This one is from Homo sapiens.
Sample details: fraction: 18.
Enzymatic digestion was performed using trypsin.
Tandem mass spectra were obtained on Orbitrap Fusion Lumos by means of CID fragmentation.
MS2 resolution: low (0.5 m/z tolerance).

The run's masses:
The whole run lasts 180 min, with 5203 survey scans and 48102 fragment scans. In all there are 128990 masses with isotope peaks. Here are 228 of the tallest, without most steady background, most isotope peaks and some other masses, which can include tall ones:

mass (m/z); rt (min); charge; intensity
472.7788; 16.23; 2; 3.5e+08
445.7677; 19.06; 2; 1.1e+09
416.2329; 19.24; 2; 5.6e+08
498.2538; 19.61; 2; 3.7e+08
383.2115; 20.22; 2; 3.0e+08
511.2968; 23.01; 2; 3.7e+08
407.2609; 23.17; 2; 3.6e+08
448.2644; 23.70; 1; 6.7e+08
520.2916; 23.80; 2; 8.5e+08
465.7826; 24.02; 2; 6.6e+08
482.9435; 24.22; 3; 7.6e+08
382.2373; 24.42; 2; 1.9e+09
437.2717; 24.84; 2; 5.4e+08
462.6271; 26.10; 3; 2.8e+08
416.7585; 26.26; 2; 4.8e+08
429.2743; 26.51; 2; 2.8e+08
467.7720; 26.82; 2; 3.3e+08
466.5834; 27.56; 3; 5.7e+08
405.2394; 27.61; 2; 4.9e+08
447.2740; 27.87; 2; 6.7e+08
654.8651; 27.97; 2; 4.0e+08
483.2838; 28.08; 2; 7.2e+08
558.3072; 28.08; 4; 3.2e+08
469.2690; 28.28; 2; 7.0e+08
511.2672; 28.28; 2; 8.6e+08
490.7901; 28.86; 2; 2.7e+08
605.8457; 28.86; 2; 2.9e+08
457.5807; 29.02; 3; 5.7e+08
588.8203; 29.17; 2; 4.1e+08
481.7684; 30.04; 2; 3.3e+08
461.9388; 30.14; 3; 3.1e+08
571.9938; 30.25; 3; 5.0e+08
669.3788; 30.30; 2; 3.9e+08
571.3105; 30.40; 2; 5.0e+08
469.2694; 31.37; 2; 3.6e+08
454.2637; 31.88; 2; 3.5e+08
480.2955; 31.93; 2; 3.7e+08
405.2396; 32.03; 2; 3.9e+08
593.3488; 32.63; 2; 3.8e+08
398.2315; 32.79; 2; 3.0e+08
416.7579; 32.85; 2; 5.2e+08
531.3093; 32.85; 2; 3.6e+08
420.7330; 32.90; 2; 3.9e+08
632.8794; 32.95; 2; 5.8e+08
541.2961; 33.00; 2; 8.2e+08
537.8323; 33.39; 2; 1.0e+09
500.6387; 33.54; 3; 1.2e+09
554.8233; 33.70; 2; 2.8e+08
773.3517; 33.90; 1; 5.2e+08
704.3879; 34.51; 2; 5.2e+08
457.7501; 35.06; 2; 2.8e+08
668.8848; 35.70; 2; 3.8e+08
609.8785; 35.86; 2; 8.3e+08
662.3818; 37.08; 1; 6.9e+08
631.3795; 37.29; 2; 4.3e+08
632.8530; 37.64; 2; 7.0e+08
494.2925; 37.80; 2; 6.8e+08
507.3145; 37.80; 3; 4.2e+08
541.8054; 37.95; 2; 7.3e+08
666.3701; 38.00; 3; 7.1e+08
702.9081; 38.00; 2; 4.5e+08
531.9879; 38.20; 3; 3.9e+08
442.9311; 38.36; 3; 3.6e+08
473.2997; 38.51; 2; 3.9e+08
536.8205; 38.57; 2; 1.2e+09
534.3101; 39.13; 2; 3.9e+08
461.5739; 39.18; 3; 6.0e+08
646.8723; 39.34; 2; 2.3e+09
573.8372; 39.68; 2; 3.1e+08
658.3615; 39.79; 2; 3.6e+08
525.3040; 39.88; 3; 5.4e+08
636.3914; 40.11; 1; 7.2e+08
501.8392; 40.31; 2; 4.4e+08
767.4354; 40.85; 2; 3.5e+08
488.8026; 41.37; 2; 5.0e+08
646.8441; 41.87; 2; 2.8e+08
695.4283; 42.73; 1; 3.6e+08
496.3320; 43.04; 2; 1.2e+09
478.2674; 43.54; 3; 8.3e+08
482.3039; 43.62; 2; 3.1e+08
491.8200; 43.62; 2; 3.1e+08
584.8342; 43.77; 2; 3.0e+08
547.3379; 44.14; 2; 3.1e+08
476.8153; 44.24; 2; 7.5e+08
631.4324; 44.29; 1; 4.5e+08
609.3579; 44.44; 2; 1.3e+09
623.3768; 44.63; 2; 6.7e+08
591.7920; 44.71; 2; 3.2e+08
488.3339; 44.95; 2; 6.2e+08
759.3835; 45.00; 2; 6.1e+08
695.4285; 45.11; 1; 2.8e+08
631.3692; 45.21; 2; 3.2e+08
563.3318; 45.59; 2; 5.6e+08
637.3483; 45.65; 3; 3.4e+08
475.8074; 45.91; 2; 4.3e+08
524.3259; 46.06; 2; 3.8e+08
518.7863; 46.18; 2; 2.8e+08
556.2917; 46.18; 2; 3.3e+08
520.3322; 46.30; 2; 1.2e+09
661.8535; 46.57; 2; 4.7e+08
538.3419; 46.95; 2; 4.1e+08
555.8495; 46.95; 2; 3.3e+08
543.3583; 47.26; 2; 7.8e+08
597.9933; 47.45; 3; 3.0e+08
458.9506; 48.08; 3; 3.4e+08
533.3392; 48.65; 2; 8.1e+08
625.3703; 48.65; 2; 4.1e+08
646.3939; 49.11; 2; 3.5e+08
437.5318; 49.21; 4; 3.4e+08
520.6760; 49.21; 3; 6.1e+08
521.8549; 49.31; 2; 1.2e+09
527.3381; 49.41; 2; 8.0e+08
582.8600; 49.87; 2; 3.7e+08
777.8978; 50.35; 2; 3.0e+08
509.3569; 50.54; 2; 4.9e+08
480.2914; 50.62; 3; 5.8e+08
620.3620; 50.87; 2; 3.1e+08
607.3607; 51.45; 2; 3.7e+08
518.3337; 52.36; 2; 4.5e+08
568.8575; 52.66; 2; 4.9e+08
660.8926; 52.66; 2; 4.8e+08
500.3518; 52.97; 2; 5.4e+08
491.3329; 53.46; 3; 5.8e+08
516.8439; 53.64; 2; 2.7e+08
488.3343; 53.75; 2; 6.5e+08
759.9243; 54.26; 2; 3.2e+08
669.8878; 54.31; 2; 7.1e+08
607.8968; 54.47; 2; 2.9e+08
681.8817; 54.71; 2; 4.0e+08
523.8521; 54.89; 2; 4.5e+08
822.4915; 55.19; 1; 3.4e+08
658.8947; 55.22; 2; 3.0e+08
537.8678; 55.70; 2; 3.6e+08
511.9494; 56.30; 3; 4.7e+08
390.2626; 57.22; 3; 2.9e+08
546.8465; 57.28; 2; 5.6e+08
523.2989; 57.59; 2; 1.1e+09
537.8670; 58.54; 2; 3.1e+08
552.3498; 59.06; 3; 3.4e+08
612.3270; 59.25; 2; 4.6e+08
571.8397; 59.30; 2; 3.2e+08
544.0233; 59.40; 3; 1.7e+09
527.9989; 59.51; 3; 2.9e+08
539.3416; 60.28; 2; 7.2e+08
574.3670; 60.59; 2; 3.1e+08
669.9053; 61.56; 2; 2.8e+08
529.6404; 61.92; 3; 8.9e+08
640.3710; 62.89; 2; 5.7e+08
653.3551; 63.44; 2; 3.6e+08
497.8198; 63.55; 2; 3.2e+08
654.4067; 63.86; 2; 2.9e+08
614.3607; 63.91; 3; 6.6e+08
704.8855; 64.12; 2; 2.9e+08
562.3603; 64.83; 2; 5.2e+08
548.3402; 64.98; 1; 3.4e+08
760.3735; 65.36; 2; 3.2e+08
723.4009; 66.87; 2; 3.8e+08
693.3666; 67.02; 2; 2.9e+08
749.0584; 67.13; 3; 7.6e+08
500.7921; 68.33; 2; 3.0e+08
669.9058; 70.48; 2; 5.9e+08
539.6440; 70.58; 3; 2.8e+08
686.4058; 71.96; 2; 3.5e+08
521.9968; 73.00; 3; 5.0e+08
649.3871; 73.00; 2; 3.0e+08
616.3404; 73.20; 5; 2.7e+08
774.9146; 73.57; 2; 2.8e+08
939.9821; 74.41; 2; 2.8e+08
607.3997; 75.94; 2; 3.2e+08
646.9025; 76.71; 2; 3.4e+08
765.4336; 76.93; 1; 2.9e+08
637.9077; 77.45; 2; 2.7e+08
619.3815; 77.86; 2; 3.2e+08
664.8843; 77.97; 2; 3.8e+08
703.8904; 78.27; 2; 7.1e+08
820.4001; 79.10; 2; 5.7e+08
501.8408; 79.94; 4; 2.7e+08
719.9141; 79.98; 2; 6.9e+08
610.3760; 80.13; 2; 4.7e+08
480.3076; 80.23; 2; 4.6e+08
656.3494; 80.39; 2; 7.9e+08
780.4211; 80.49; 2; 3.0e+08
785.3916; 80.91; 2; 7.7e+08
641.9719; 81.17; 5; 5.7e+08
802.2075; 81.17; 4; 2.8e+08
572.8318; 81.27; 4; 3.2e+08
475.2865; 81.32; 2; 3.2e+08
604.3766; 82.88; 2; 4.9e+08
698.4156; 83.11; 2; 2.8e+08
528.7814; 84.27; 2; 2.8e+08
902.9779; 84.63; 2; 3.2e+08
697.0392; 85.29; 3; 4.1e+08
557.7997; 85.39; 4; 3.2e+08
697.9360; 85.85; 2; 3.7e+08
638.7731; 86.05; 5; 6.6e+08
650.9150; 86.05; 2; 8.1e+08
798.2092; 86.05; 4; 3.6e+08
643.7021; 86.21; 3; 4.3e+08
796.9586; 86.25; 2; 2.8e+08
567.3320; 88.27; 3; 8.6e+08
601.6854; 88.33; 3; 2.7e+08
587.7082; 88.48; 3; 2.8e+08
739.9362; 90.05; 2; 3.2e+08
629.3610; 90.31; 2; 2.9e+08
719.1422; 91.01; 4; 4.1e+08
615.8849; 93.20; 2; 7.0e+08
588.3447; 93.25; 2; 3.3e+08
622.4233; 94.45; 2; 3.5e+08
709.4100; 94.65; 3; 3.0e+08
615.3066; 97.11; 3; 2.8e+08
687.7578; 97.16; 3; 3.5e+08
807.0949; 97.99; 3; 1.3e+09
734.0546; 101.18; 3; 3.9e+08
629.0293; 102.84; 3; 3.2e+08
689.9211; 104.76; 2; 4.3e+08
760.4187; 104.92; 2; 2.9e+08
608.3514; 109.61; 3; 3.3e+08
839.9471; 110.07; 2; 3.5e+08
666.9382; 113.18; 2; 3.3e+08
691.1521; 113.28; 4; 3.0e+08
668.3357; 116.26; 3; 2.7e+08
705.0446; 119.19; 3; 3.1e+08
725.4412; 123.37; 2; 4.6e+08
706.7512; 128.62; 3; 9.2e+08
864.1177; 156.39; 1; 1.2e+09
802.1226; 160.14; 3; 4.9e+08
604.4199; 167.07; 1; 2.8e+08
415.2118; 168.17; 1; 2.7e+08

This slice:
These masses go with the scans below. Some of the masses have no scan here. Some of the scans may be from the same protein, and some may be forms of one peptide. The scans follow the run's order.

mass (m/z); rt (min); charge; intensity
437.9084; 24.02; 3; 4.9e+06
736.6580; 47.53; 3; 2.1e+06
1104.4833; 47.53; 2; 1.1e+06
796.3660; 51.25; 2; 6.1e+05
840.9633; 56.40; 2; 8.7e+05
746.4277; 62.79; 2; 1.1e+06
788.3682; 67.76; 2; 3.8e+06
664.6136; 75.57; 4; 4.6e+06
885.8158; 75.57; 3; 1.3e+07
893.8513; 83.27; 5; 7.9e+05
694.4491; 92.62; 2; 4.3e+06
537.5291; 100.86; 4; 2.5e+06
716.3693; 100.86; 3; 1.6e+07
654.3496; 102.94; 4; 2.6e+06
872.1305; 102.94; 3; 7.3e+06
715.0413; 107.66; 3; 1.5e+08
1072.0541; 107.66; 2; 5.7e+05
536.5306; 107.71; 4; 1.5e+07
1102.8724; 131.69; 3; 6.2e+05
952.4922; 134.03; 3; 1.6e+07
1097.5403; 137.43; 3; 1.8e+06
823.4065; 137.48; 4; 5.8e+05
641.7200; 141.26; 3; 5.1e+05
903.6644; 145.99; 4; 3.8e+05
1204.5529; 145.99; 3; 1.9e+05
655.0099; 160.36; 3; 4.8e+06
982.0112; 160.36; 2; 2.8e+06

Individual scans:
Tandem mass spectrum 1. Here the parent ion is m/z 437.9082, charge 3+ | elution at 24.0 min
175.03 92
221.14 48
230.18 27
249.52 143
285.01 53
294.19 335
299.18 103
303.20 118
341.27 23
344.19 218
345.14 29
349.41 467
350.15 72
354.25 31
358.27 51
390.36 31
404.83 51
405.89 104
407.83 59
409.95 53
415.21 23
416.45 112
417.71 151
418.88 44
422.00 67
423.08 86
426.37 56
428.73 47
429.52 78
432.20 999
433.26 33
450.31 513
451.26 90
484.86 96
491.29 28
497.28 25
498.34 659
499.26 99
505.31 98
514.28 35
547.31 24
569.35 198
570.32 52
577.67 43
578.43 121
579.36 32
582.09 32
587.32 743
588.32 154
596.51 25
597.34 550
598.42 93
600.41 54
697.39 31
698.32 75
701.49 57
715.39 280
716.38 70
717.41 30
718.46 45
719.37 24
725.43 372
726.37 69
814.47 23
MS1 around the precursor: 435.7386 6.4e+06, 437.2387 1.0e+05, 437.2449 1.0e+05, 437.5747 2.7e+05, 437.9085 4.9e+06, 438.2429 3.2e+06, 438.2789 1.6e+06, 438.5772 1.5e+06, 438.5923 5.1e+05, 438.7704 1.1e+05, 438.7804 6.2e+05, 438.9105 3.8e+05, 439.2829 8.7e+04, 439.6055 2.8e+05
Proposed peptides:
* (+229.16)-NPGVQHFQR	firm, 99%
Source protein: LHFPL tetraspan subfamily member 2 protein (LHFPL2, Q6ZUX7)
Labelled peaks:
175.03	y1+ +R
303.20	y2+ +Q
450.31	y3+ +F
587.32	y4+ +H
294.19	y4++
715.39	y5+ +Q
358.27	y5++
814.47	y6+ +V
407.83	y6++
484.86	y8++ +PG
344.19	b1+ +(+229.16)-N
498.34	b3+ +PG
597.34	b4+ +V
299.18	b4++
725.43	b5+ +Q
505.31	b7++ +HF
569.35	b8++ +Q
451.26	y3+ isotope
499.26	b3+ isotope
588.32	y4+ isotope
598.42	b4+ isotope
716.38	y5+ isotope
726.37	b5+ isotope

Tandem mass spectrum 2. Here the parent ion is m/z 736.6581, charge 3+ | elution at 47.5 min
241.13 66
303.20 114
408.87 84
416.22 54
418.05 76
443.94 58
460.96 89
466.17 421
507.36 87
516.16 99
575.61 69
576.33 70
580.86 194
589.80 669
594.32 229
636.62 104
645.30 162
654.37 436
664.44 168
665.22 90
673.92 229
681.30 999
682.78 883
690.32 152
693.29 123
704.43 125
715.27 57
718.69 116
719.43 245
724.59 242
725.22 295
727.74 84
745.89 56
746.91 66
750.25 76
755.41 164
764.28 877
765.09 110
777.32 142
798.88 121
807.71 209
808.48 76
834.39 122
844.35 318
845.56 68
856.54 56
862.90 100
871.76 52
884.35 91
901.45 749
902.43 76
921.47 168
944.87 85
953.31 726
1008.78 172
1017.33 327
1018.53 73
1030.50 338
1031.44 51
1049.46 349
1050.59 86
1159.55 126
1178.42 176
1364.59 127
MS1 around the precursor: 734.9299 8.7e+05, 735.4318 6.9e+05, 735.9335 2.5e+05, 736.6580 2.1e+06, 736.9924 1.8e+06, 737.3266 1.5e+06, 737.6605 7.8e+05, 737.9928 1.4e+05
Proposed peptides:
* (+229.16)-WC(+57.02)NSGSQEEGYSQYQR	firm, 99%
Source protein: THO complex subunit 7 (THOC7, Q6I9Y2)
Labelled peaks:
303.20	y2+ +QR
466.17	y3+ +Y
594.32	y4+ +Q
681.30	y5+ +S
844.35	y6+ +Y
901.45	y7+ +G
1030.50	y8+ +E
1159.55	y9+ +E
416.22	b1+ +(+229.16)-W
690.32	b3+ +C(+57.02)N
777.32	b4+ +S
834.39	b5+ +G
921.47	b6+ +S
1049.46	b7+ +Q
1178.42	b8+ +E
589.80	b8++
654.37	b9++ +E
1364.59	b10+ +G
682.78	b10++
764.28	b11++ +Y
871.76	b13++ +SQ
953.31	b14++ +Y
1017.33	b15++ +Q
884.35	y7-NH3+
645.30	b9-H2O++
673.92	b10-H2O++
755.41	b11-H2O++
798.88	b12-H2O++
862.90	b13-H2O++
807.71	b12++ or y14-H2O++
902.43	y7+ isotope
1050.59	b7+ isotope

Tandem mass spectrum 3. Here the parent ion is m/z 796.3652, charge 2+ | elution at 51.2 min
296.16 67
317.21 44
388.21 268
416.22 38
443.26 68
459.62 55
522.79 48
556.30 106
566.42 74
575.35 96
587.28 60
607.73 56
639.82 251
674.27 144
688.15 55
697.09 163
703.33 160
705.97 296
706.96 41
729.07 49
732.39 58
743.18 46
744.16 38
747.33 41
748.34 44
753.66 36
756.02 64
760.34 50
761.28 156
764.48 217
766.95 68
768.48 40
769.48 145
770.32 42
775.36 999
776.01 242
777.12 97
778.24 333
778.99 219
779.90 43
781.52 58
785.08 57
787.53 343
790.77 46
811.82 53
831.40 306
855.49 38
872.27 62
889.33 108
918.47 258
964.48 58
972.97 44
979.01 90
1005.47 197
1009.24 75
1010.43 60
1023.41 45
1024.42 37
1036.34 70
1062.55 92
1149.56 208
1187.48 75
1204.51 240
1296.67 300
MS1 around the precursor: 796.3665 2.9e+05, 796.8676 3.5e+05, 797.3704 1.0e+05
Proposed peptides:
* (+229.16)-SAPAM(+15.99)QSSGSFNY	firm, 98%
Source protein: Palladin (PALLD, Q8WX93)
Labelled peaks:
296.16	y2+ +NY
443.26	y3+ +F
587.28	y5+ +GS
674.27	y6+ +S
761.28	y7+ +S
889.33	y8+ +Q
1036.34	y9+ +M(+15.99)
1204.51	y11+ +PA
317.21	b1+ +(+229.16)-S
388.21	b2+ +A
556.30	b4+ +PA
703.33	b5+ +M(+15.99)
831.40	b6+ +Q
918.47	b7+ +S
1005.47	b8+ +S
1062.55	b9+ +G
1149.56	b10+ +S
1296.67	b11+ +F
872.27	y8-NH3+
1187.48	y11-NH3+
787.53	parent-H2O++

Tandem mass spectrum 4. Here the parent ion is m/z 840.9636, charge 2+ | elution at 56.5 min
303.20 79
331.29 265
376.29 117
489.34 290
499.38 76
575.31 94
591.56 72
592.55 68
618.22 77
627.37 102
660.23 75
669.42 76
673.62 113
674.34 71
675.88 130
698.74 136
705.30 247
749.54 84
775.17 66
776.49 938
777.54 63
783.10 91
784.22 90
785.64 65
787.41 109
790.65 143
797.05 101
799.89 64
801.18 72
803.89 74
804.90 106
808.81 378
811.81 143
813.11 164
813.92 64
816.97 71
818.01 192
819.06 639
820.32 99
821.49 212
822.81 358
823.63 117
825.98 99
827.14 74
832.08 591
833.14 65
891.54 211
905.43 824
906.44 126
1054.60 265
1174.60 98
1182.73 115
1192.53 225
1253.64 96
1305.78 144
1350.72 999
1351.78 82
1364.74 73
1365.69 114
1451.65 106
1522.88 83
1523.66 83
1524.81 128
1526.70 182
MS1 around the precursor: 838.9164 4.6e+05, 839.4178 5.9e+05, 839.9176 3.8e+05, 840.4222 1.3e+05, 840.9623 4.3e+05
Proposed peptides:
* (+229.16)-TPAQYDASELK(+229.16)	firm, 99%
Source protein: Annexin A2 (ANXA2, P07355) (or a close relative)
Labelled peaks:
376.29	y1+ +K(+229.16)
489.34	y2+ +L
705.30	y4+ +SE
776.49	y5+ +A
891.54	y6+ +D
1054.60	y7+ +Y
1182.73	y8+ +Q
1253.64	y9+ +A
1350.72	y10+ +P
675.88	y10++
331.29	b1+ +(+229.16)-T
499.38	b3+ +PA
627.37	b4+ +Q
905.43	b6+ +YD
1192.53	b9+ +ASE
1305.78	b10+ +L
1174.60	b9-H2O+
303.20	a1+
832.08	parent-H2O++
777.54	y5+ isotope
906.44	b6+ isotope
1351.78	y10+ isotope

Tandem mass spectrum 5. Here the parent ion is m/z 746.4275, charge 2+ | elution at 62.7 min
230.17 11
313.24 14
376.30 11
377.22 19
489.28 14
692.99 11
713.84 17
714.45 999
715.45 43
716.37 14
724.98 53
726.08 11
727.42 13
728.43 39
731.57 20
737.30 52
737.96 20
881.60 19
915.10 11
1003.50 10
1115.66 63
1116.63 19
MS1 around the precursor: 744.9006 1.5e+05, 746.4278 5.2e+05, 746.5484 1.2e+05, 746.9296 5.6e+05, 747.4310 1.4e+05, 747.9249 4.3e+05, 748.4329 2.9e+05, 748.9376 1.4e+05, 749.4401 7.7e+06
Proposed peptides:
* (+229.16)-M(+15.99)PTGEIEIK(+229.16)	firm, 99%
Source protein: Aspartate--tRNA ligase, mitochondrial (DARS2, Q6PI48)
Labelled peaks:
376.30	y1+ +K(+229.16)
731.57	y4+ +IEI
1115.66	y8+
377.22	b1+ +(+229.16)-M(+15.99)
1003.50	b7+
714.45	y4-NH3+
737.30	parent-H2O++
715.45	y4-NH3+ isotope

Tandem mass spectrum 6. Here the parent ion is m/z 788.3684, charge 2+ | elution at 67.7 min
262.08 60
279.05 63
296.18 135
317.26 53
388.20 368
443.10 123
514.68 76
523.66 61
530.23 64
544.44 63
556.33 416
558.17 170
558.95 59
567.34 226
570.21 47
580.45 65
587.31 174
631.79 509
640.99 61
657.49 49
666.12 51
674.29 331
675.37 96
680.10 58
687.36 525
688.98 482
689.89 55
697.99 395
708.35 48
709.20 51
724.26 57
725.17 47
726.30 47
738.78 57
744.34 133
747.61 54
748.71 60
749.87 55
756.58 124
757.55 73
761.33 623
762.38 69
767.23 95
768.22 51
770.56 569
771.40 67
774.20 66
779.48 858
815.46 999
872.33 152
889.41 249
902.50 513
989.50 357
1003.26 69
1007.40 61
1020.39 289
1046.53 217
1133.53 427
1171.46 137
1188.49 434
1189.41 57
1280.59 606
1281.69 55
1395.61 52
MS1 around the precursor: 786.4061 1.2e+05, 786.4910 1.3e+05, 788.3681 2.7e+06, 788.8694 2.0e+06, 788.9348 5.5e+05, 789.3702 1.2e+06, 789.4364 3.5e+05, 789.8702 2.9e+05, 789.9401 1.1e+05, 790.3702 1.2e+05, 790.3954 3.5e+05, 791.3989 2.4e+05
Against scan 3, the neutral mass is about 15.99 Da lighter. Recurring here: scan 3's b2+, b4+, y2+, y3+, y5+, y6+, y7+ and y8+. Moved by the same mass: that scan's b5+ to 687.36, b6+ to 815.46, b7+ to 902.50, b8+ to 989.50, b9+ to 1046.53.
Proposed peptides:
* (+229.16)-SAPAMQSSGSFNY	firm, 99%
Source protein: Palladin (PALLD, Q8WX93)
Labelled peaks:
296.18	y2+ +NY
443.10	y3+ +F
530.23	y4+ +S
587.31	y5+ +G
674.29	y6+ +S
761.33	y7+ +S
889.41	y8+ +Q
1020.39	y9+ +M
1188.49	y11+ +PA
317.26	b1+ +(+229.16)-S
388.20	b2+ +A
556.33	b4+ +PA
687.36	b5+ +M
815.46	b6+ +Q
902.50	b7+ +S
989.50	b8+ +S
1046.53	b9+ +G
1133.53	b10+ +S
1280.59	b11+ +F
279.05	y2-NH3+
570.21	y5-NH3+
744.34	y7-NH3+
872.33	y8-NH3+
1171.46	y11-NH3+
779.48	parent-H2O++
675.37	y6+ isotope
762.38	y7+ isotope
1189.41	y11+ isotope
1281.69	b11+ isotope

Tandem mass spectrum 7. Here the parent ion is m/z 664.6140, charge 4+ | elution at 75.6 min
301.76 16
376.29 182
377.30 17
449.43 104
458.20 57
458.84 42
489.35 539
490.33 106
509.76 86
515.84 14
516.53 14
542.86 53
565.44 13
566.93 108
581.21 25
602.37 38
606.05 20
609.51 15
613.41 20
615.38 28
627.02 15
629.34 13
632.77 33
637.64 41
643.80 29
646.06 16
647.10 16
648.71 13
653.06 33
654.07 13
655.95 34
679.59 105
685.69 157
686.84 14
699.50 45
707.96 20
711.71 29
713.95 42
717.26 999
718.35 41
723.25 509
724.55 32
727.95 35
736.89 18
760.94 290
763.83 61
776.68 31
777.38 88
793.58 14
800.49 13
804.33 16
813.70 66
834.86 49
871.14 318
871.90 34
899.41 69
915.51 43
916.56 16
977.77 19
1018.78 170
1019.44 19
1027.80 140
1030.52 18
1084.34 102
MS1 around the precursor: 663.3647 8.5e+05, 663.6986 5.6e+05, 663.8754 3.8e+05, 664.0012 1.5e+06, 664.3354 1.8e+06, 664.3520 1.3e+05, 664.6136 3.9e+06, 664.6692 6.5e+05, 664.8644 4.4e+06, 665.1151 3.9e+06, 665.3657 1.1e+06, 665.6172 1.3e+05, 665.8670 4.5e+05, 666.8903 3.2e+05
Proposed peptides:
* (+229.16)-RVNSASSSNPPAEVDPDTILK(+229.16)	firm, 99%
Source protein: Polymerase delta-interacting protein 3 (POLDIP3, Q9BY77)
Labelled peaks:
376.29	y1+ +K(+229.16)
489.35	y2+ +L
602.37	y3+ +I
915.51	y6+ +PDT
713.95	y11++
509.76	b8++
566.93	b9++ +N
615.38	b10++ +P
699.50	b12++ +PA
763.83	b13++ +E
813.70	b14++ +V
871.14	b15++ +D
1027.80	b18++ +PDT
1084.34	b19++ +I
1018.78	b18-H2O++ or b8+
377.30	y1+ isotope
490.33	y2+ isotope
916.56	y6+ isotope

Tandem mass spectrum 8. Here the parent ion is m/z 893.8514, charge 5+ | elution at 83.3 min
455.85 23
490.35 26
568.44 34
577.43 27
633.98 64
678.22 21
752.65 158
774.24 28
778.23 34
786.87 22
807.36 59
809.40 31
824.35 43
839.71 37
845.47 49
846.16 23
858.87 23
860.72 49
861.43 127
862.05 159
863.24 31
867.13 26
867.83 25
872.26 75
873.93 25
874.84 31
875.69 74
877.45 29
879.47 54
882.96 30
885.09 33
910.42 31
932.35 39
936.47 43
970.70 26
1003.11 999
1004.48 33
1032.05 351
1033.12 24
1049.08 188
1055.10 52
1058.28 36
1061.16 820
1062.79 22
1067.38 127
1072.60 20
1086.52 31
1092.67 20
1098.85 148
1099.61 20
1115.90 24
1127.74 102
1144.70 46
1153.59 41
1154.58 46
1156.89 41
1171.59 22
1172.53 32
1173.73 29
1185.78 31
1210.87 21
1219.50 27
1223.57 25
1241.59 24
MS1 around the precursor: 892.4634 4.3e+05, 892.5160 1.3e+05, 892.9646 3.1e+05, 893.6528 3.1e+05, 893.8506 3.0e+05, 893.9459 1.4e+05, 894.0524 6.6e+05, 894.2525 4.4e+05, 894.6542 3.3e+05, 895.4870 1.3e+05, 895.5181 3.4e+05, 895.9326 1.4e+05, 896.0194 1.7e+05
Proposed peptides:
* (+229.16)-M(+15.99)LSTLSQC(+57.02)EFSMGK(+229.16)TLLVYDMNLREMENYEK(+229.16) at M+1	speculative, 25%
Source protein: THO complex subunit 7 (THOC7, Q6I9Y2), if the peptide is right
Labelled peaks:
1171.59	y7+
1032.05	y14++
490.35	b2+ +(+229.16)-M(+15.99)L
577.43	b3+ +S
1098.85	b24+++
861.43	b6-NH3+

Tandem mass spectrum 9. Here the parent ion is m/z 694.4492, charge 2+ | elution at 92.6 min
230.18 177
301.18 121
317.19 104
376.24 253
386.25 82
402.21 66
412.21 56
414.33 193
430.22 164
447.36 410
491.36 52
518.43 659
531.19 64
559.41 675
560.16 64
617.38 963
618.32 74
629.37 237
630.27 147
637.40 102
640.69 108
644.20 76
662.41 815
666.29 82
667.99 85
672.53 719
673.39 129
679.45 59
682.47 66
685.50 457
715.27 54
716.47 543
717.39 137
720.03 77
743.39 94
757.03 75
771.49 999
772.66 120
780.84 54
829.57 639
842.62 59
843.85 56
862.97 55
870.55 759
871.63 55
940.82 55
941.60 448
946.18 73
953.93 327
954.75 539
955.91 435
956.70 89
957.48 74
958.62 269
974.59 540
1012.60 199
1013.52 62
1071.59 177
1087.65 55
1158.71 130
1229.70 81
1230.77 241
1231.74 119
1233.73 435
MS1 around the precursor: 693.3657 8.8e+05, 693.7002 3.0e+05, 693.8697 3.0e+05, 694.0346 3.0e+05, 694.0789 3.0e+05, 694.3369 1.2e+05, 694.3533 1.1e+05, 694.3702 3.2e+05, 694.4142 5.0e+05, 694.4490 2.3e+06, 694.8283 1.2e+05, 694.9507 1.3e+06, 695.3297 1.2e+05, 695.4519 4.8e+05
Proposed peptides:
* (+229.16)-SLELVVAAK(+229.16)	firm, 99%
Source protein: Palladin (PALLD, Q8WX93)
Labelled peaks:
376.24	y1+ +K(+229.16)
447.36	y2+ +A
518.43	y3+ +A
617.38	y4+ +V
716.47	y5+ +V
829.57	y6+ +L
958.62	y7+ +E
1071.59	y8+ +L
317.19	b1+ +(+229.16)-S
430.22	b2+ +L
559.41	b3+ +E
672.53	b4+ +L
771.49	b5+ +V
870.55	b6+ +V
941.60	b7+ +A
1012.60	b8+ +A
412.21	b2-H2O+
402.21	a2+
531.19	a3+
842.62	a6+
685.50	parent-H2O++
618.32	y4+ isotope
673.39	b4+ isotope
717.39	y5+ isotope
772.66	b5+ isotope
871.63	b6+ isotope
1013.52	b8+ isotope

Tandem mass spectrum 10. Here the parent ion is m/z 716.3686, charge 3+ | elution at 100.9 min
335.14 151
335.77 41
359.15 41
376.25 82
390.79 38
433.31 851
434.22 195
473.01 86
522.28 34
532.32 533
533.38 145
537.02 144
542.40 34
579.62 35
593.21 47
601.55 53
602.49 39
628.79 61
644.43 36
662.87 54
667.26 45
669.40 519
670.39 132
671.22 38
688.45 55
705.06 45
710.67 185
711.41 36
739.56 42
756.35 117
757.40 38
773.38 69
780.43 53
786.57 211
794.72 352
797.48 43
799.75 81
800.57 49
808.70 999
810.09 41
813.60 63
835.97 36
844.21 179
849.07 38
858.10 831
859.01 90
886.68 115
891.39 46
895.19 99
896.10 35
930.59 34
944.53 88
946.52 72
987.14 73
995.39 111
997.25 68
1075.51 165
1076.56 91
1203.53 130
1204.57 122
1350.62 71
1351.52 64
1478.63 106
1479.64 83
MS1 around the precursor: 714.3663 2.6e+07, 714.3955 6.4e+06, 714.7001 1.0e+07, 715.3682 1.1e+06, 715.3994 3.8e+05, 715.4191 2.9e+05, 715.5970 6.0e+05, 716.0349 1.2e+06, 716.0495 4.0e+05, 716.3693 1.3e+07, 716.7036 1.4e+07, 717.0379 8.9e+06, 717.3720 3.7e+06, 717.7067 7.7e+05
Proposed peptides:
* (+229.16)-EYFSW(+3.99)EGAFQHVGK(+229.16)	good, 90%
Source protein: Elongation factor 1-gamma (EEF1G, P26641)
Labelled peaks:
376.25	y1+ +K(+229.16)
433.31	y2+ +G
532.32	y3+ +V
669.40	y4+ +H
797.48	y5+ +Q
944.53	y6+ +F
473.01	y6++
537.02	y8++ +GA
601.55	y9++ +E
813.60	y12++ +FSW(+3.99)
895.19	y13++ +Y
359.15	b1+ +(+229.16)-E
522.28	b2+ +Y
756.35	b4+ +FS
946.52	b5+ +W(+3.99)
1075.51	b6+ +E
1203.53	b8+ +GA
1350.62	b9+ +F
1478.63	b10+ +Q
808.70	b11++ +H
858.10	b12++ +V
886.68	b13++ +G
780.43	y5-NH3+
849.07	b12-H2O++
335.14	y4++ or b3++
799.75	b11-H2O++ or b11-NH3++
710.67	parent-H2O+++
434.22	y2+ isotope
533.38	y3+ isotope
670.39	y4+ isotope
757.40	b4+ isotope
1076.56	b6+ isotope
1204.57	b8+ isotope
1351.52	b9+ isotope
1479.64	b10+ isotope

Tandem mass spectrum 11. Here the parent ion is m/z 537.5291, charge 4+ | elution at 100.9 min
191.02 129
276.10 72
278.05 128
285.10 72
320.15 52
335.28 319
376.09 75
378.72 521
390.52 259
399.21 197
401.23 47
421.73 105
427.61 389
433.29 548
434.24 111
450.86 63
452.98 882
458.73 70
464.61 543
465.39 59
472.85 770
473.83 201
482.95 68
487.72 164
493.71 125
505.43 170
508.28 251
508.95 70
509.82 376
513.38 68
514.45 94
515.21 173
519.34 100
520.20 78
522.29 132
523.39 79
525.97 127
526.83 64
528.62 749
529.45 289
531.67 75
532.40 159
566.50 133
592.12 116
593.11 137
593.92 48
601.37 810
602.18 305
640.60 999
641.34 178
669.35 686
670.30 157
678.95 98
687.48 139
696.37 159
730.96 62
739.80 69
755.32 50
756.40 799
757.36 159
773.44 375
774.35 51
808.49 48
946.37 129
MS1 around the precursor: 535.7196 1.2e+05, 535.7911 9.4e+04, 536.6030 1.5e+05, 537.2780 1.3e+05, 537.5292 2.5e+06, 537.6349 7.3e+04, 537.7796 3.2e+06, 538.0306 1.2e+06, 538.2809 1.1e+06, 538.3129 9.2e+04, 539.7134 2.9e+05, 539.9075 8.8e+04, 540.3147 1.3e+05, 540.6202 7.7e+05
Same neutral mass as scan 10, in a different charge state and at about the same time. Recurring here: that scan's b4+, b5+, b11++, y1+, y2+, y3+, y6++ and y9++.
Proposed peptides:
* (+229.16)-EYFSW(+3.99)EGAFQHVGK(+229.16)	good, 90%
Source protein: Elongation factor 1-gamma (EEF1G, P26641)
Labelled peaks:
376.09	y1+ +K(+229.16)
433.29	y2+ +G
532.40	y3+ +V
399.21	y5++ +QH
472.85	y6++ +F
508.28	y7++ +A
601.37	y9++ +EG
696.37	y10++ +W(+3.99)
464.61	y10+++
493.71	y11+++ +S
522.29	b2+ +(+229.16)-EY
756.40	b4+ +FS
946.37	b5+ +W(+3.99)
808.49	b11++
514.45	y3-H2O+
687.48	y10-H2O++
641.34	a3+
335.28	y4++ or b3++
669.35	y4+ or b3+
434.24	y2+ isotope
757.36	b4+ isotope

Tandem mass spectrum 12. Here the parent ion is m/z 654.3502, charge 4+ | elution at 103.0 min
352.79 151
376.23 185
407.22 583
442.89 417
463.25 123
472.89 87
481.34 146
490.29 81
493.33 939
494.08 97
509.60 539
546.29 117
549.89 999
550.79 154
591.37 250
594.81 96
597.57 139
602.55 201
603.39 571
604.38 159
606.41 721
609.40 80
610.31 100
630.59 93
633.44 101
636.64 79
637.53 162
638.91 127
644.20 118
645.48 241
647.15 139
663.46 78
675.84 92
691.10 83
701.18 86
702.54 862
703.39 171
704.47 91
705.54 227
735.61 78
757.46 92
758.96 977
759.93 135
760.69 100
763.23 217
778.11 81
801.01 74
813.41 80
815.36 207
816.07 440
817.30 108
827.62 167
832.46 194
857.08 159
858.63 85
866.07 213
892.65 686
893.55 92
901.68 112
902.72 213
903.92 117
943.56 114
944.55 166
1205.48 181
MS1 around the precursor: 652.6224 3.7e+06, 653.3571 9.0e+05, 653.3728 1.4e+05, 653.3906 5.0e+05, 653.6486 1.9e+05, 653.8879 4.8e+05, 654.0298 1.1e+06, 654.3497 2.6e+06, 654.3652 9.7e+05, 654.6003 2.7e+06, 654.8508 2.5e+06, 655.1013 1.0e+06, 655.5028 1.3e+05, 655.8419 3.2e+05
Proposed peptides:
* (+229.16)-LMETQEEDVVLLTAGEHNK(+229.16)	firm, 99%
Source protein: Aspartate--tRNA ligase, mitochondrial (DARS2, Q6PI48)
Labelled peaks:
376.23	y1+ +K(+229.16)
490.29	y2+ +N
813.41	y5+ +GEH
407.22	y5++
442.89	y6++ +A
493.33	y7++ +T
549.89	y8++ +L
606.41	y9++ +L
705.54	y11++ +VV
763.23	y12++ +D
827.62	y13++ +E
603.39	b3+ +(+229.16)-LME
832.46	b5+ +TQ
1205.48	b8+ +EED
702.54	b10++ +VV
758.96	b11++ +L
866.07	b13++ +LT
901.68	b14++ +A
609.40	y3-H2O+
610.31	y3-NH3+
943.56	b6-H2O+
944.55	b6-NH3+
857.08	b13-H2O++
815.36	b12++ or b5-NH3+
604.38	b3+ isotope

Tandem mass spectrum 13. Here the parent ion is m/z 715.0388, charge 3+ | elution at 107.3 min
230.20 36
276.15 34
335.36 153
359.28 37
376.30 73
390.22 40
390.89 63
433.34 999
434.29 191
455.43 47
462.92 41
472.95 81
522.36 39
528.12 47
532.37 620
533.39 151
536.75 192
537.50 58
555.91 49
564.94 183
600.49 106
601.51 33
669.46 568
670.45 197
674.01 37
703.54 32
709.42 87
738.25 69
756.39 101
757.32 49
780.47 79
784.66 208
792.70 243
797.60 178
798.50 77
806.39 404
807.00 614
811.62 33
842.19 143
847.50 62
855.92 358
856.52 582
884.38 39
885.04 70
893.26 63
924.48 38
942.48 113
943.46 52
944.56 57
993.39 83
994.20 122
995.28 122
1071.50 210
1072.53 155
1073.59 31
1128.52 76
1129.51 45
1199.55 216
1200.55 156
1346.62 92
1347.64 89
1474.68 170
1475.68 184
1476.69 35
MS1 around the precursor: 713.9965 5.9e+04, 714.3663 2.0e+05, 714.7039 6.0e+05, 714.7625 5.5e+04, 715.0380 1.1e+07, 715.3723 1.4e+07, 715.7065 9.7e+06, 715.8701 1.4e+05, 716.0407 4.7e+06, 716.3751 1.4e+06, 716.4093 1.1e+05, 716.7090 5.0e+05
Against scan 10, this peptide measures about 3.99 Da lighter. The peaks in common include that scan's b4+, y1+, y2+, y3+, y4+, y6+, y6++ and y8++. Moved by the same mass, divided by the ion's charge: scan 10's b5+ to 942.48, b6+ to 1071.50, b8+ to 1199.55, b9+ to 1346.62, b11++ to 806.39.
Proposed peptides:
* (+229.16)-EYFSWEGAFQHVGK(+229.16)	firm, 99%
Source protein: Elongation factor 1-gamma (EEF1G, P26641)
Labelled peaks:
376.30	y1+ +K(+229.16)
433.34	y2+ +G
532.37	y3+ +V
669.46	y4+ +H
944.56	y6+ +FQ
472.95	y6++
536.75	y8++ +GA
811.62	y12++
522.36	b2+ +(+229.16)-EY
756.39	b4+ +FS
942.48	b5+ +W
1071.50	b6+ +E
1128.52	b7+ +G
564.94	b7++
1199.55	b8+ +A
600.49	b8++
1346.62	b9+ +F
674.01	b9++
806.39	b11++ +QH
855.92	b12++ +V
780.47	y5-NH3+
924.48	b5-H2O+
555.91	b7-H2O++
335.36	y4++ or b3++
797.60	y5+ or b11-H2O++
1474.68	b10+ or y11+
709.42	parent-H2O+++
434.29	y2+ isotope
533.39	y3+ isotope
670.45	y4+ isotope
757.32	b4+ isotope
943.46	b5+ isotope
1129.51	b7+ isotope
1200.55	b8+ isotope
1347.64	b9+ isotope

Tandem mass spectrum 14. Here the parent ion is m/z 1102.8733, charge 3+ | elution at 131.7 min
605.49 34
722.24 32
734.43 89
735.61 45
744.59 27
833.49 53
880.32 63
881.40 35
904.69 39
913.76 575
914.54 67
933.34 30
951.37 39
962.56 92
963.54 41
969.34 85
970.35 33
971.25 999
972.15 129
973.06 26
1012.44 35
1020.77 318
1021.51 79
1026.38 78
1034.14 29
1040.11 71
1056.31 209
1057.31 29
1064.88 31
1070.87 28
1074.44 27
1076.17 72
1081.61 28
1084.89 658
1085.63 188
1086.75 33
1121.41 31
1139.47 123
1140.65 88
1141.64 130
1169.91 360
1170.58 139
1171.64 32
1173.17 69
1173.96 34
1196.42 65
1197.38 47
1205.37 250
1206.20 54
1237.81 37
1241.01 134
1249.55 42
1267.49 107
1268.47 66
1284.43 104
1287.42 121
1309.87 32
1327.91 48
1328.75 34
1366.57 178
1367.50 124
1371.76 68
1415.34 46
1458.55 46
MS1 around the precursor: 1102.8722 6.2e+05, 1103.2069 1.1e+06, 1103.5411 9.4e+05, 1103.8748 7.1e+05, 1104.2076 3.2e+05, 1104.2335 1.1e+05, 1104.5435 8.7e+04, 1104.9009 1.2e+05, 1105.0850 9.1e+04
Proposed peptides:
* (+42.01)-M(+15.99)DSSSSSSAAGLGAVDPQLQHFIEVETQK(+229.16)	firm, 99%
Source protein: Mitochondrial import inner membrane translocase subunit Tim8 A (TIMM8A, O60220)
Labelled peaks:
605.49	y3+ +TQK(+229.16)
734.43	y4+ +E
833.49	y5+ +V
962.56	y6+ +E
913.76	y13++
971.25	y14++ +D
1020.77	y15++ +V
1056.31	y16++ +A
1084.89	y17++ +G
1169.91	y19++ +GL
1205.37	y20++ +A
1241.01	y21++ +A
1284.43	y22++ +S
1327.91	y23++ +S
969.34	b10+
1026.38	b11+ +G
1139.47	b12+ +L
1196.42	b13+ +G
1267.49	b14+ +A
1366.57	b15+ +V
1173.17	b23++
1287.42	b25++ +EV
722.24	b7-H2O+
880.32	b9-H2O+
951.37	b10-H2O+
1121.41	b12-H2O+
1249.55	b14-H2O+
735.61	y4+ isotope
881.40	b9-H2O+ isotope
963.54	y6+ isotope
970.35	b10+ isotope
1140.65	b12+ isotope
1197.38	b13+ isotope
1268.47	b14+ isotope
1367.50	b15+ isotope

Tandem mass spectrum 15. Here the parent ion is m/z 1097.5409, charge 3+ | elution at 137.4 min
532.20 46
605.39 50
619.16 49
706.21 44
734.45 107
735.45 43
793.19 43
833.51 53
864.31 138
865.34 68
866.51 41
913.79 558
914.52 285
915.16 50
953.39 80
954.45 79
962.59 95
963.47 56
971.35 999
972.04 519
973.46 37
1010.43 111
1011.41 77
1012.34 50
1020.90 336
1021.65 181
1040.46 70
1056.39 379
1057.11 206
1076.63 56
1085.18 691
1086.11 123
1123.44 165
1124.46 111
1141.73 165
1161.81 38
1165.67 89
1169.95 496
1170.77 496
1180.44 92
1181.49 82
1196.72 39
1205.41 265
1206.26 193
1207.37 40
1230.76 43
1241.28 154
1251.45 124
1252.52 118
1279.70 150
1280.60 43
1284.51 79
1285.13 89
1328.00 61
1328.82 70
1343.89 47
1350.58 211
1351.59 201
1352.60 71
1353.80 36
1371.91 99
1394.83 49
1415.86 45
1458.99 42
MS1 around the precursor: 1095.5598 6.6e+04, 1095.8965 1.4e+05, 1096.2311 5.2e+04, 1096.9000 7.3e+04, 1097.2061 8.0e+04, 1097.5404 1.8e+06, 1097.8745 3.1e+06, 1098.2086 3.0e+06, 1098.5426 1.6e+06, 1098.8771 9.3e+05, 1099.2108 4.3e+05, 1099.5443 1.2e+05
Compared with scan 14, this peptide measures about 16.00 Da lighter. The peaks in common include that scan's y13++, y14++, y15++, y16++, y19++, y20++, y22++ and y23++. Moved by the same mass: that scan's b10+ to 953.39, b11+ to 1010.43, b12+ to 1123.44, b13+ to 1180.44, b14+ to 1251.45.
Proposed peptides:
* (+42.01)-MDSSSSSSAAGLGAVDPQLQHFIEVETQK(+229.16)	firm, 99%
Source protein: Mitochondrial import inner membrane translocase subunit Tim8 A (TIMM8A, O60220)
Labelled peaks:
605.39	y3+ +TQK(+229.16)
734.45	y4+ +E
833.51	y5+ +V
962.59	y6+ +E
913.79	y13++
971.35	y14++ +D
1020.90	y15++ +V
1056.39	y16++ +A
1169.95	y19++ +GLG
1205.41	y20++ +A
1284.51	y22++ +SA
1328.00	y23++ +S
914.52	y24+++ +S
953.39	b10+
1010.43	b11+ +G
1123.44	b12+ +L
1180.44	b13+ +G
1251.45	b14+ +A
1350.58	b15+ +V
1343.89	b26++
532.20	b5-H2O+
619.16	b6-H2O+
706.21	b7-H2O+
793.19	b8-H2O+
864.31	b9-H2O+
735.45	y4+ isotope
865.34	b9-H2O+ isotope
963.47	y6+ isotope
1011.41	b11+ isotope
1124.46	b12+ isotope
1181.49	b13+ isotope
1252.52	b14+ isotope
1351.59	b15+ isotope

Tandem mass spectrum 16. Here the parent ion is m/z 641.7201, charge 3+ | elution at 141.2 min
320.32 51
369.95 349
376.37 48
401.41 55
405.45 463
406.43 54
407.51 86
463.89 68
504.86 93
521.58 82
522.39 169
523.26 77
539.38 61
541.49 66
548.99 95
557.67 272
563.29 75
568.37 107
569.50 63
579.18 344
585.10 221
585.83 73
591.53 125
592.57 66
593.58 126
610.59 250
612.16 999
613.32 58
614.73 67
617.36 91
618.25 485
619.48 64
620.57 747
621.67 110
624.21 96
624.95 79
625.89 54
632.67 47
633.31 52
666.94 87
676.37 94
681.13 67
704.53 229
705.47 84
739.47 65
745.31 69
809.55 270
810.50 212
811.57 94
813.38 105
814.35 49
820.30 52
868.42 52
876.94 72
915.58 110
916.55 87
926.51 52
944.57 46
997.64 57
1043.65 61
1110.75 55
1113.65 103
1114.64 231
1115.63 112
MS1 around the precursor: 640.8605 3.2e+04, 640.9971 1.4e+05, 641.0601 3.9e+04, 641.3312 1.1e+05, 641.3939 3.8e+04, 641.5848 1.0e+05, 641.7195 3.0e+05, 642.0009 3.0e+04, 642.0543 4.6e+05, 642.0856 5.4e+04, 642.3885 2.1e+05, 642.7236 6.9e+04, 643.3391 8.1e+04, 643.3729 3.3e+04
Proposed peptides:
* (+229.16)-FLTLPPVLHLQLM(+15.99)R	good, 90%
Source protein: Ubiquitin carboxyl-terminal hydrolase 7 (USP7, Q93009)
Labelled peaks:
563.29	y4+
676.37	y5+ +L
813.38	y6+ +H
926.51	y7+ +L
463.89	y7++
610.59	y10++ +PPV
666.94	y11++ +L
591.53	b3+ +(+229.16)-FLT
704.53	b4+ +L
997.64	b7+ +PPV
1110.75	b8+ +L
681.13	b10++ +HL
407.51	y10+++ or y6++
705.47	b4+ isotope
814.35	y6+ isotope

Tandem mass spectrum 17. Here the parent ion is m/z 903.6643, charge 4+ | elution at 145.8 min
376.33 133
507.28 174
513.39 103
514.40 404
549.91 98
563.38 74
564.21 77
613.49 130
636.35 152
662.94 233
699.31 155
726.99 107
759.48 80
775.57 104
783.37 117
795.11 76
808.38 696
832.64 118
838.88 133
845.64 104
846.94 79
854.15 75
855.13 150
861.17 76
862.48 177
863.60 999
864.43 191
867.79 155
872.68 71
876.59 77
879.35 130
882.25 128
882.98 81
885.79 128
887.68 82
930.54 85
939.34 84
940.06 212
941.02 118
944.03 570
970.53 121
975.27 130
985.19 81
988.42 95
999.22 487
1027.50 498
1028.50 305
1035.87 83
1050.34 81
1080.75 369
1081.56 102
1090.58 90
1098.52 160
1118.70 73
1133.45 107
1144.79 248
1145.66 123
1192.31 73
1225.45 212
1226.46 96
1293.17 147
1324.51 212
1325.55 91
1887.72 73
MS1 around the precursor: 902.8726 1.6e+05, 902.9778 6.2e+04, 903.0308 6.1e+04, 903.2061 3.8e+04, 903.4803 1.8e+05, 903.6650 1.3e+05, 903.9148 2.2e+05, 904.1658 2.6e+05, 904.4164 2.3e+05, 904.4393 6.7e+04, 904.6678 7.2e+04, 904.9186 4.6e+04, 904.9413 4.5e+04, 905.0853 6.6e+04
Proposed peptides:
* (+229.16)-S(+79.97)PVDESGDEVQYGDVPVENGMAPFFEMK(+229.16)	tentative, 55%
* (+229.16)-SPVDES(+79.97)GDEVQYGDVPVENGMAPFFEMK(+229.16)	tentative, 40%
Positional isomers that this scan does not fully resolve.
Source protein: Palladin (PALLD, Q8WX93)
Labelled peaks, assuming the first:
376.33	y1+ +K(+229.16)
507.28	y2+ +M
636.35	y3+ +E
783.37	y4+ +F
930.54	y5+ +F
1027.50	y6+ +P
514.40	y6++
1098.52	y7+ +A
549.91	y7++
863.60	y13++
970.53	y15++ +DV
999.22	y16++ +G
1080.75	y17++ +Y
1144.79	y18++ +Q
1225.45	b9+
1324.51	b10+ +V
662.94	b10++
726.99	b11++ +Q
808.38	b12++ +Y
944.03	b15++ +GDV
1192.31	b20++
1293.17	b22++ +MA
564.21	b9-H3PO4++
759.48	b12-H3PO4++
845.64	b14-H3PO4++
879.35	parent-H3PO4++++
1028.50	y6+ isotope
1226.46	b9+ isotope
1325.55	b10+ isotope

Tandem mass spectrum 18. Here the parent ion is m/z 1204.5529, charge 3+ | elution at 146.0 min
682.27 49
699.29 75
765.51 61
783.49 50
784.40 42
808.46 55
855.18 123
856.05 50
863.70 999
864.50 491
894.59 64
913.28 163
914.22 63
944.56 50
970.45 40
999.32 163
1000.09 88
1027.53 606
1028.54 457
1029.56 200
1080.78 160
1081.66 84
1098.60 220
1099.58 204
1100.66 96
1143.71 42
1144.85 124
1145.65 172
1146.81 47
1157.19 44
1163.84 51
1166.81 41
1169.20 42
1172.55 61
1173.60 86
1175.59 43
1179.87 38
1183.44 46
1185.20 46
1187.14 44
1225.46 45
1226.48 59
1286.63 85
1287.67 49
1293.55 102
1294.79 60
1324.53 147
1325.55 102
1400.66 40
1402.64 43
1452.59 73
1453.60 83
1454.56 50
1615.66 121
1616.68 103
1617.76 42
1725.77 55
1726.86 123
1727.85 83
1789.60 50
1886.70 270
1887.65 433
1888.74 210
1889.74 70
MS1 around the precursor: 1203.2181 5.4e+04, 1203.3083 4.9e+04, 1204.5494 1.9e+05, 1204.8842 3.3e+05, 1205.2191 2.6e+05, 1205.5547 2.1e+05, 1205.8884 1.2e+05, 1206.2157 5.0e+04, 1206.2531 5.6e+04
Proposed peptides:
* (+229.16)-S(+79.97)PVDESGDEVQYGDVPVENGMAPFFEMK(+229.16)	tentative, 45%
* (+229.16)-SPVDES(+79.97)GDEVQYGDVPVENGMAPFFEMK(+229.16)	tentative, 40%
Positional isomers that this scan does not fully resolve.
Source protein: Palladin (PALLD, Q8WX93)
Labelled peaks, assuming the first:
783.49	y4+
1027.53	y6+ +PF
1098.60	y7+ +A
1286.63	y9+ +GM
1400.66	y10+ +N
1725.77	y13+ +PVE
863.70	y13++
913.28	y14++ +V
970.45	y15++ +D
999.32	y16++ +G
1080.78	y17++ +Y
1144.85	y18++ +Q
1225.46	b9+
1324.53	b10+ +V
1452.59	b11+ +Q
1615.66	b12+ +Y
894.59	b14++ +GD
1886.70	b15+ +V
1293.55	b22++
1185.20	y19-H2O++
1226.48	b10-H3PO4+
1028.54	y6+ isotope
1287.67	y9+ isotope
1325.55	b10+ isotope
1616.68	b12+ isotope

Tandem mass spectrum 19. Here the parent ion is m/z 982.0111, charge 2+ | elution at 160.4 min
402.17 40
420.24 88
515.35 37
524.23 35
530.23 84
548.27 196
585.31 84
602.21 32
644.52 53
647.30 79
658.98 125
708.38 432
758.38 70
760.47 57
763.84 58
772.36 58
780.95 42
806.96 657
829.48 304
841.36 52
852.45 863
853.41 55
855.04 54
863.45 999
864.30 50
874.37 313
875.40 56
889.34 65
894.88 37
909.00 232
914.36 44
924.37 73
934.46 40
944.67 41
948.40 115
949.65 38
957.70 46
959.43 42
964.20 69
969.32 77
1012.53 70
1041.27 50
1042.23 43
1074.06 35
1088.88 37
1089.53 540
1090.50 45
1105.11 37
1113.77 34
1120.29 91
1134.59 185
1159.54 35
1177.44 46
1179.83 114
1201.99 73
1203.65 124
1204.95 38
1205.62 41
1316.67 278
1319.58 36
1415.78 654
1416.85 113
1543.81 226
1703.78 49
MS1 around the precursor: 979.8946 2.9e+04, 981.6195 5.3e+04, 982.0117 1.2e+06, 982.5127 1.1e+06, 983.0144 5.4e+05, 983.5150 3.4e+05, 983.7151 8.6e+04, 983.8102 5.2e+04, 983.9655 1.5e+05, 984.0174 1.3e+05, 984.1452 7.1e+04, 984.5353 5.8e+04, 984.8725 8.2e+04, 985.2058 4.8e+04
Proposed peptides:
* (+229.16)-GDLENAFLNLVQC(+57.02)IQ	firm, 99%
Source protein: Annexin A2 (ANXA2, P07355)
Labelled peaks:
420.24	y3+ +C(+57.02)IQ
548.27	y4+ +Q
647.30	y5+ +V
760.47	y6+ +L
874.37	y7+ +N
1134.59	y9+ +FL
1205.62	y10+ +A
1319.58	y11+ +N
515.35	b3+ +(+229.16)-GDL
758.38	b5+ +EN
829.48	b6+ +A
1089.53	b8+ +FL
1203.65	b9+ +N
1316.67	b10+ +L
1415.78	b11+ +V
1543.81	b12+ +Q
1703.78	b13+ +C(+57.02)
530.23	y4-H2O+
959.43	b7-NH3+
948.40	a7+
875.40	y7+ isotope
1090.50	b8+ isotope
1416.85	b11+ isotope

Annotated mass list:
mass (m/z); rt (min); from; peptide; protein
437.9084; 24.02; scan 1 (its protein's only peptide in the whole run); (+229.16)-NPGVQHFQR; LHFPL2 (rests on one peptide)
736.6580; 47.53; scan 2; (+229.16)-WC(+57.02)NSGSQEEGYSQYQR; THOC7
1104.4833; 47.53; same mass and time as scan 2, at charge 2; (+229.16)-WC(+57.02)NSGSQEEGYSQYQR; THOC7
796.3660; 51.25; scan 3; (+229.16)-SAPAM(+15.99)QSSGSFNY; PALLD
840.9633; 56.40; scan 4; (+229.16)-TPAQYDASELK(+229.16); ANXA2 (or a close relative)
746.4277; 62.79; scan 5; (+229.16)-M(+15.99)PTGEIEIK(+229.16); DARS2
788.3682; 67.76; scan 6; (+229.16)-SAPAMQSSGSFNY; PALLD
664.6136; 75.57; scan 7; (+229.16)-RVNSASSSNPPAEVDPDTILK(+229.16); POLDIP3
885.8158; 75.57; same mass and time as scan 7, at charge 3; (+229.16)-RVNSASSSNPPAEVDPDTILK(+229.16); POLDIP3
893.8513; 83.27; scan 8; (+229.16)-M(+15.99)LSTLSQC(+57.02)EFSMGK(+229.16)TLLVYDMNLREMENYEK(+229.16) at M+1 (only a guess); THOC7, if the peptide is right
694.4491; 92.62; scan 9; (+229.16)-SLELVVAAK(+229.16); PALLD
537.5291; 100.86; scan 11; (+229.16)-EYFSW(+3.99)EGAFQHVGK(+229.16); EEF1G
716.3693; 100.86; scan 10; (+229.16)-EYFSW(+3.99)EGAFQHVGK(+229.16); EEF1G
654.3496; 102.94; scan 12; (+229.16)-LMETQEEDVVLLTAGEHNK(+229.16); DARS2
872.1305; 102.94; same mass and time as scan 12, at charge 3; (+229.16)-LMETQEEDVVLLTAGEHNK(+229.16); DARS2
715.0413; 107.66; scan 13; (+229.16)-EYFSWEGAFQHVGK(+229.16); EEF1G
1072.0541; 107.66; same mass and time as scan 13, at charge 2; (+229.16)-EYFSWEGAFQHVGK(+229.16); EEF1G
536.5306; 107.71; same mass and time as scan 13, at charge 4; (+229.16)-EYFSWEGAFQHVGK(+229.16); EEF1G
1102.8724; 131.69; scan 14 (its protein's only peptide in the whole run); (+42.01)-M(+15.99)DSSSSSSAAGLGAVDPQLQHFIEVETQK(+229.16); TIMM8A (rests on one peptide)
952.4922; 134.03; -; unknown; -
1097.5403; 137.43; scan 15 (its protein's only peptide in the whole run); (+42.01)-MDSSSSSSAAGLGAVDPQLQHFIEVETQK(+229.16); TIMM8A (rests on one peptide)
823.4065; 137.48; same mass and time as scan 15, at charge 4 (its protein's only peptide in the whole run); (+42.01)-MDSSSSSSAAGLGAVDPQLQHFIEVETQK(+229.16); TIMM8A (rests on one peptide)
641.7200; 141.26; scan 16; (+229.16)-FLTLPPVLHLQLM(+15.99)R; USP7
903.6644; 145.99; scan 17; (+229.16)-S(+79.97)PVDESGDEVQYGDVPVENGMAPFFEMK(+229.16) (site uncertain); PALLD
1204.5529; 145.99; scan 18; (+229.16)-S(+79.97)PVDESGDEVQYGDVPVENGMAPFFEMK(+229.16) (site uncertain); PALLD
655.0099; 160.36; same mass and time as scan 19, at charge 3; (+229.16)-GDLENAFLNLVQC(+57.02)IQ; ANXA2
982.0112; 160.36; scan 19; (+229.16)-GDLENAFLNLVQC(+57.02)IQ; ANXA2

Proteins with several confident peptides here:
- Scans 3, 6, 9, 17 and 18: 3 peptides of Palladin (PALLD, Q8WX93). These scans cover residues 719-731, 979-1006 and 1220-1228 of its 1383 residues.
- Scans 4 and 19: 2 peptides of Annexin A2 (ANXA2, P07355). These scans cover residues 105-115 and 250-264 of its 339 residues. 1 of the peptides could also come from a close relative.
- Scans 5 and 12: 2 peptides of Aspartate--tRNA ligase, mitochondrial (DARS2, Q6PI48). These scans cover residues 134-142 and 429-447 of its 645 residues.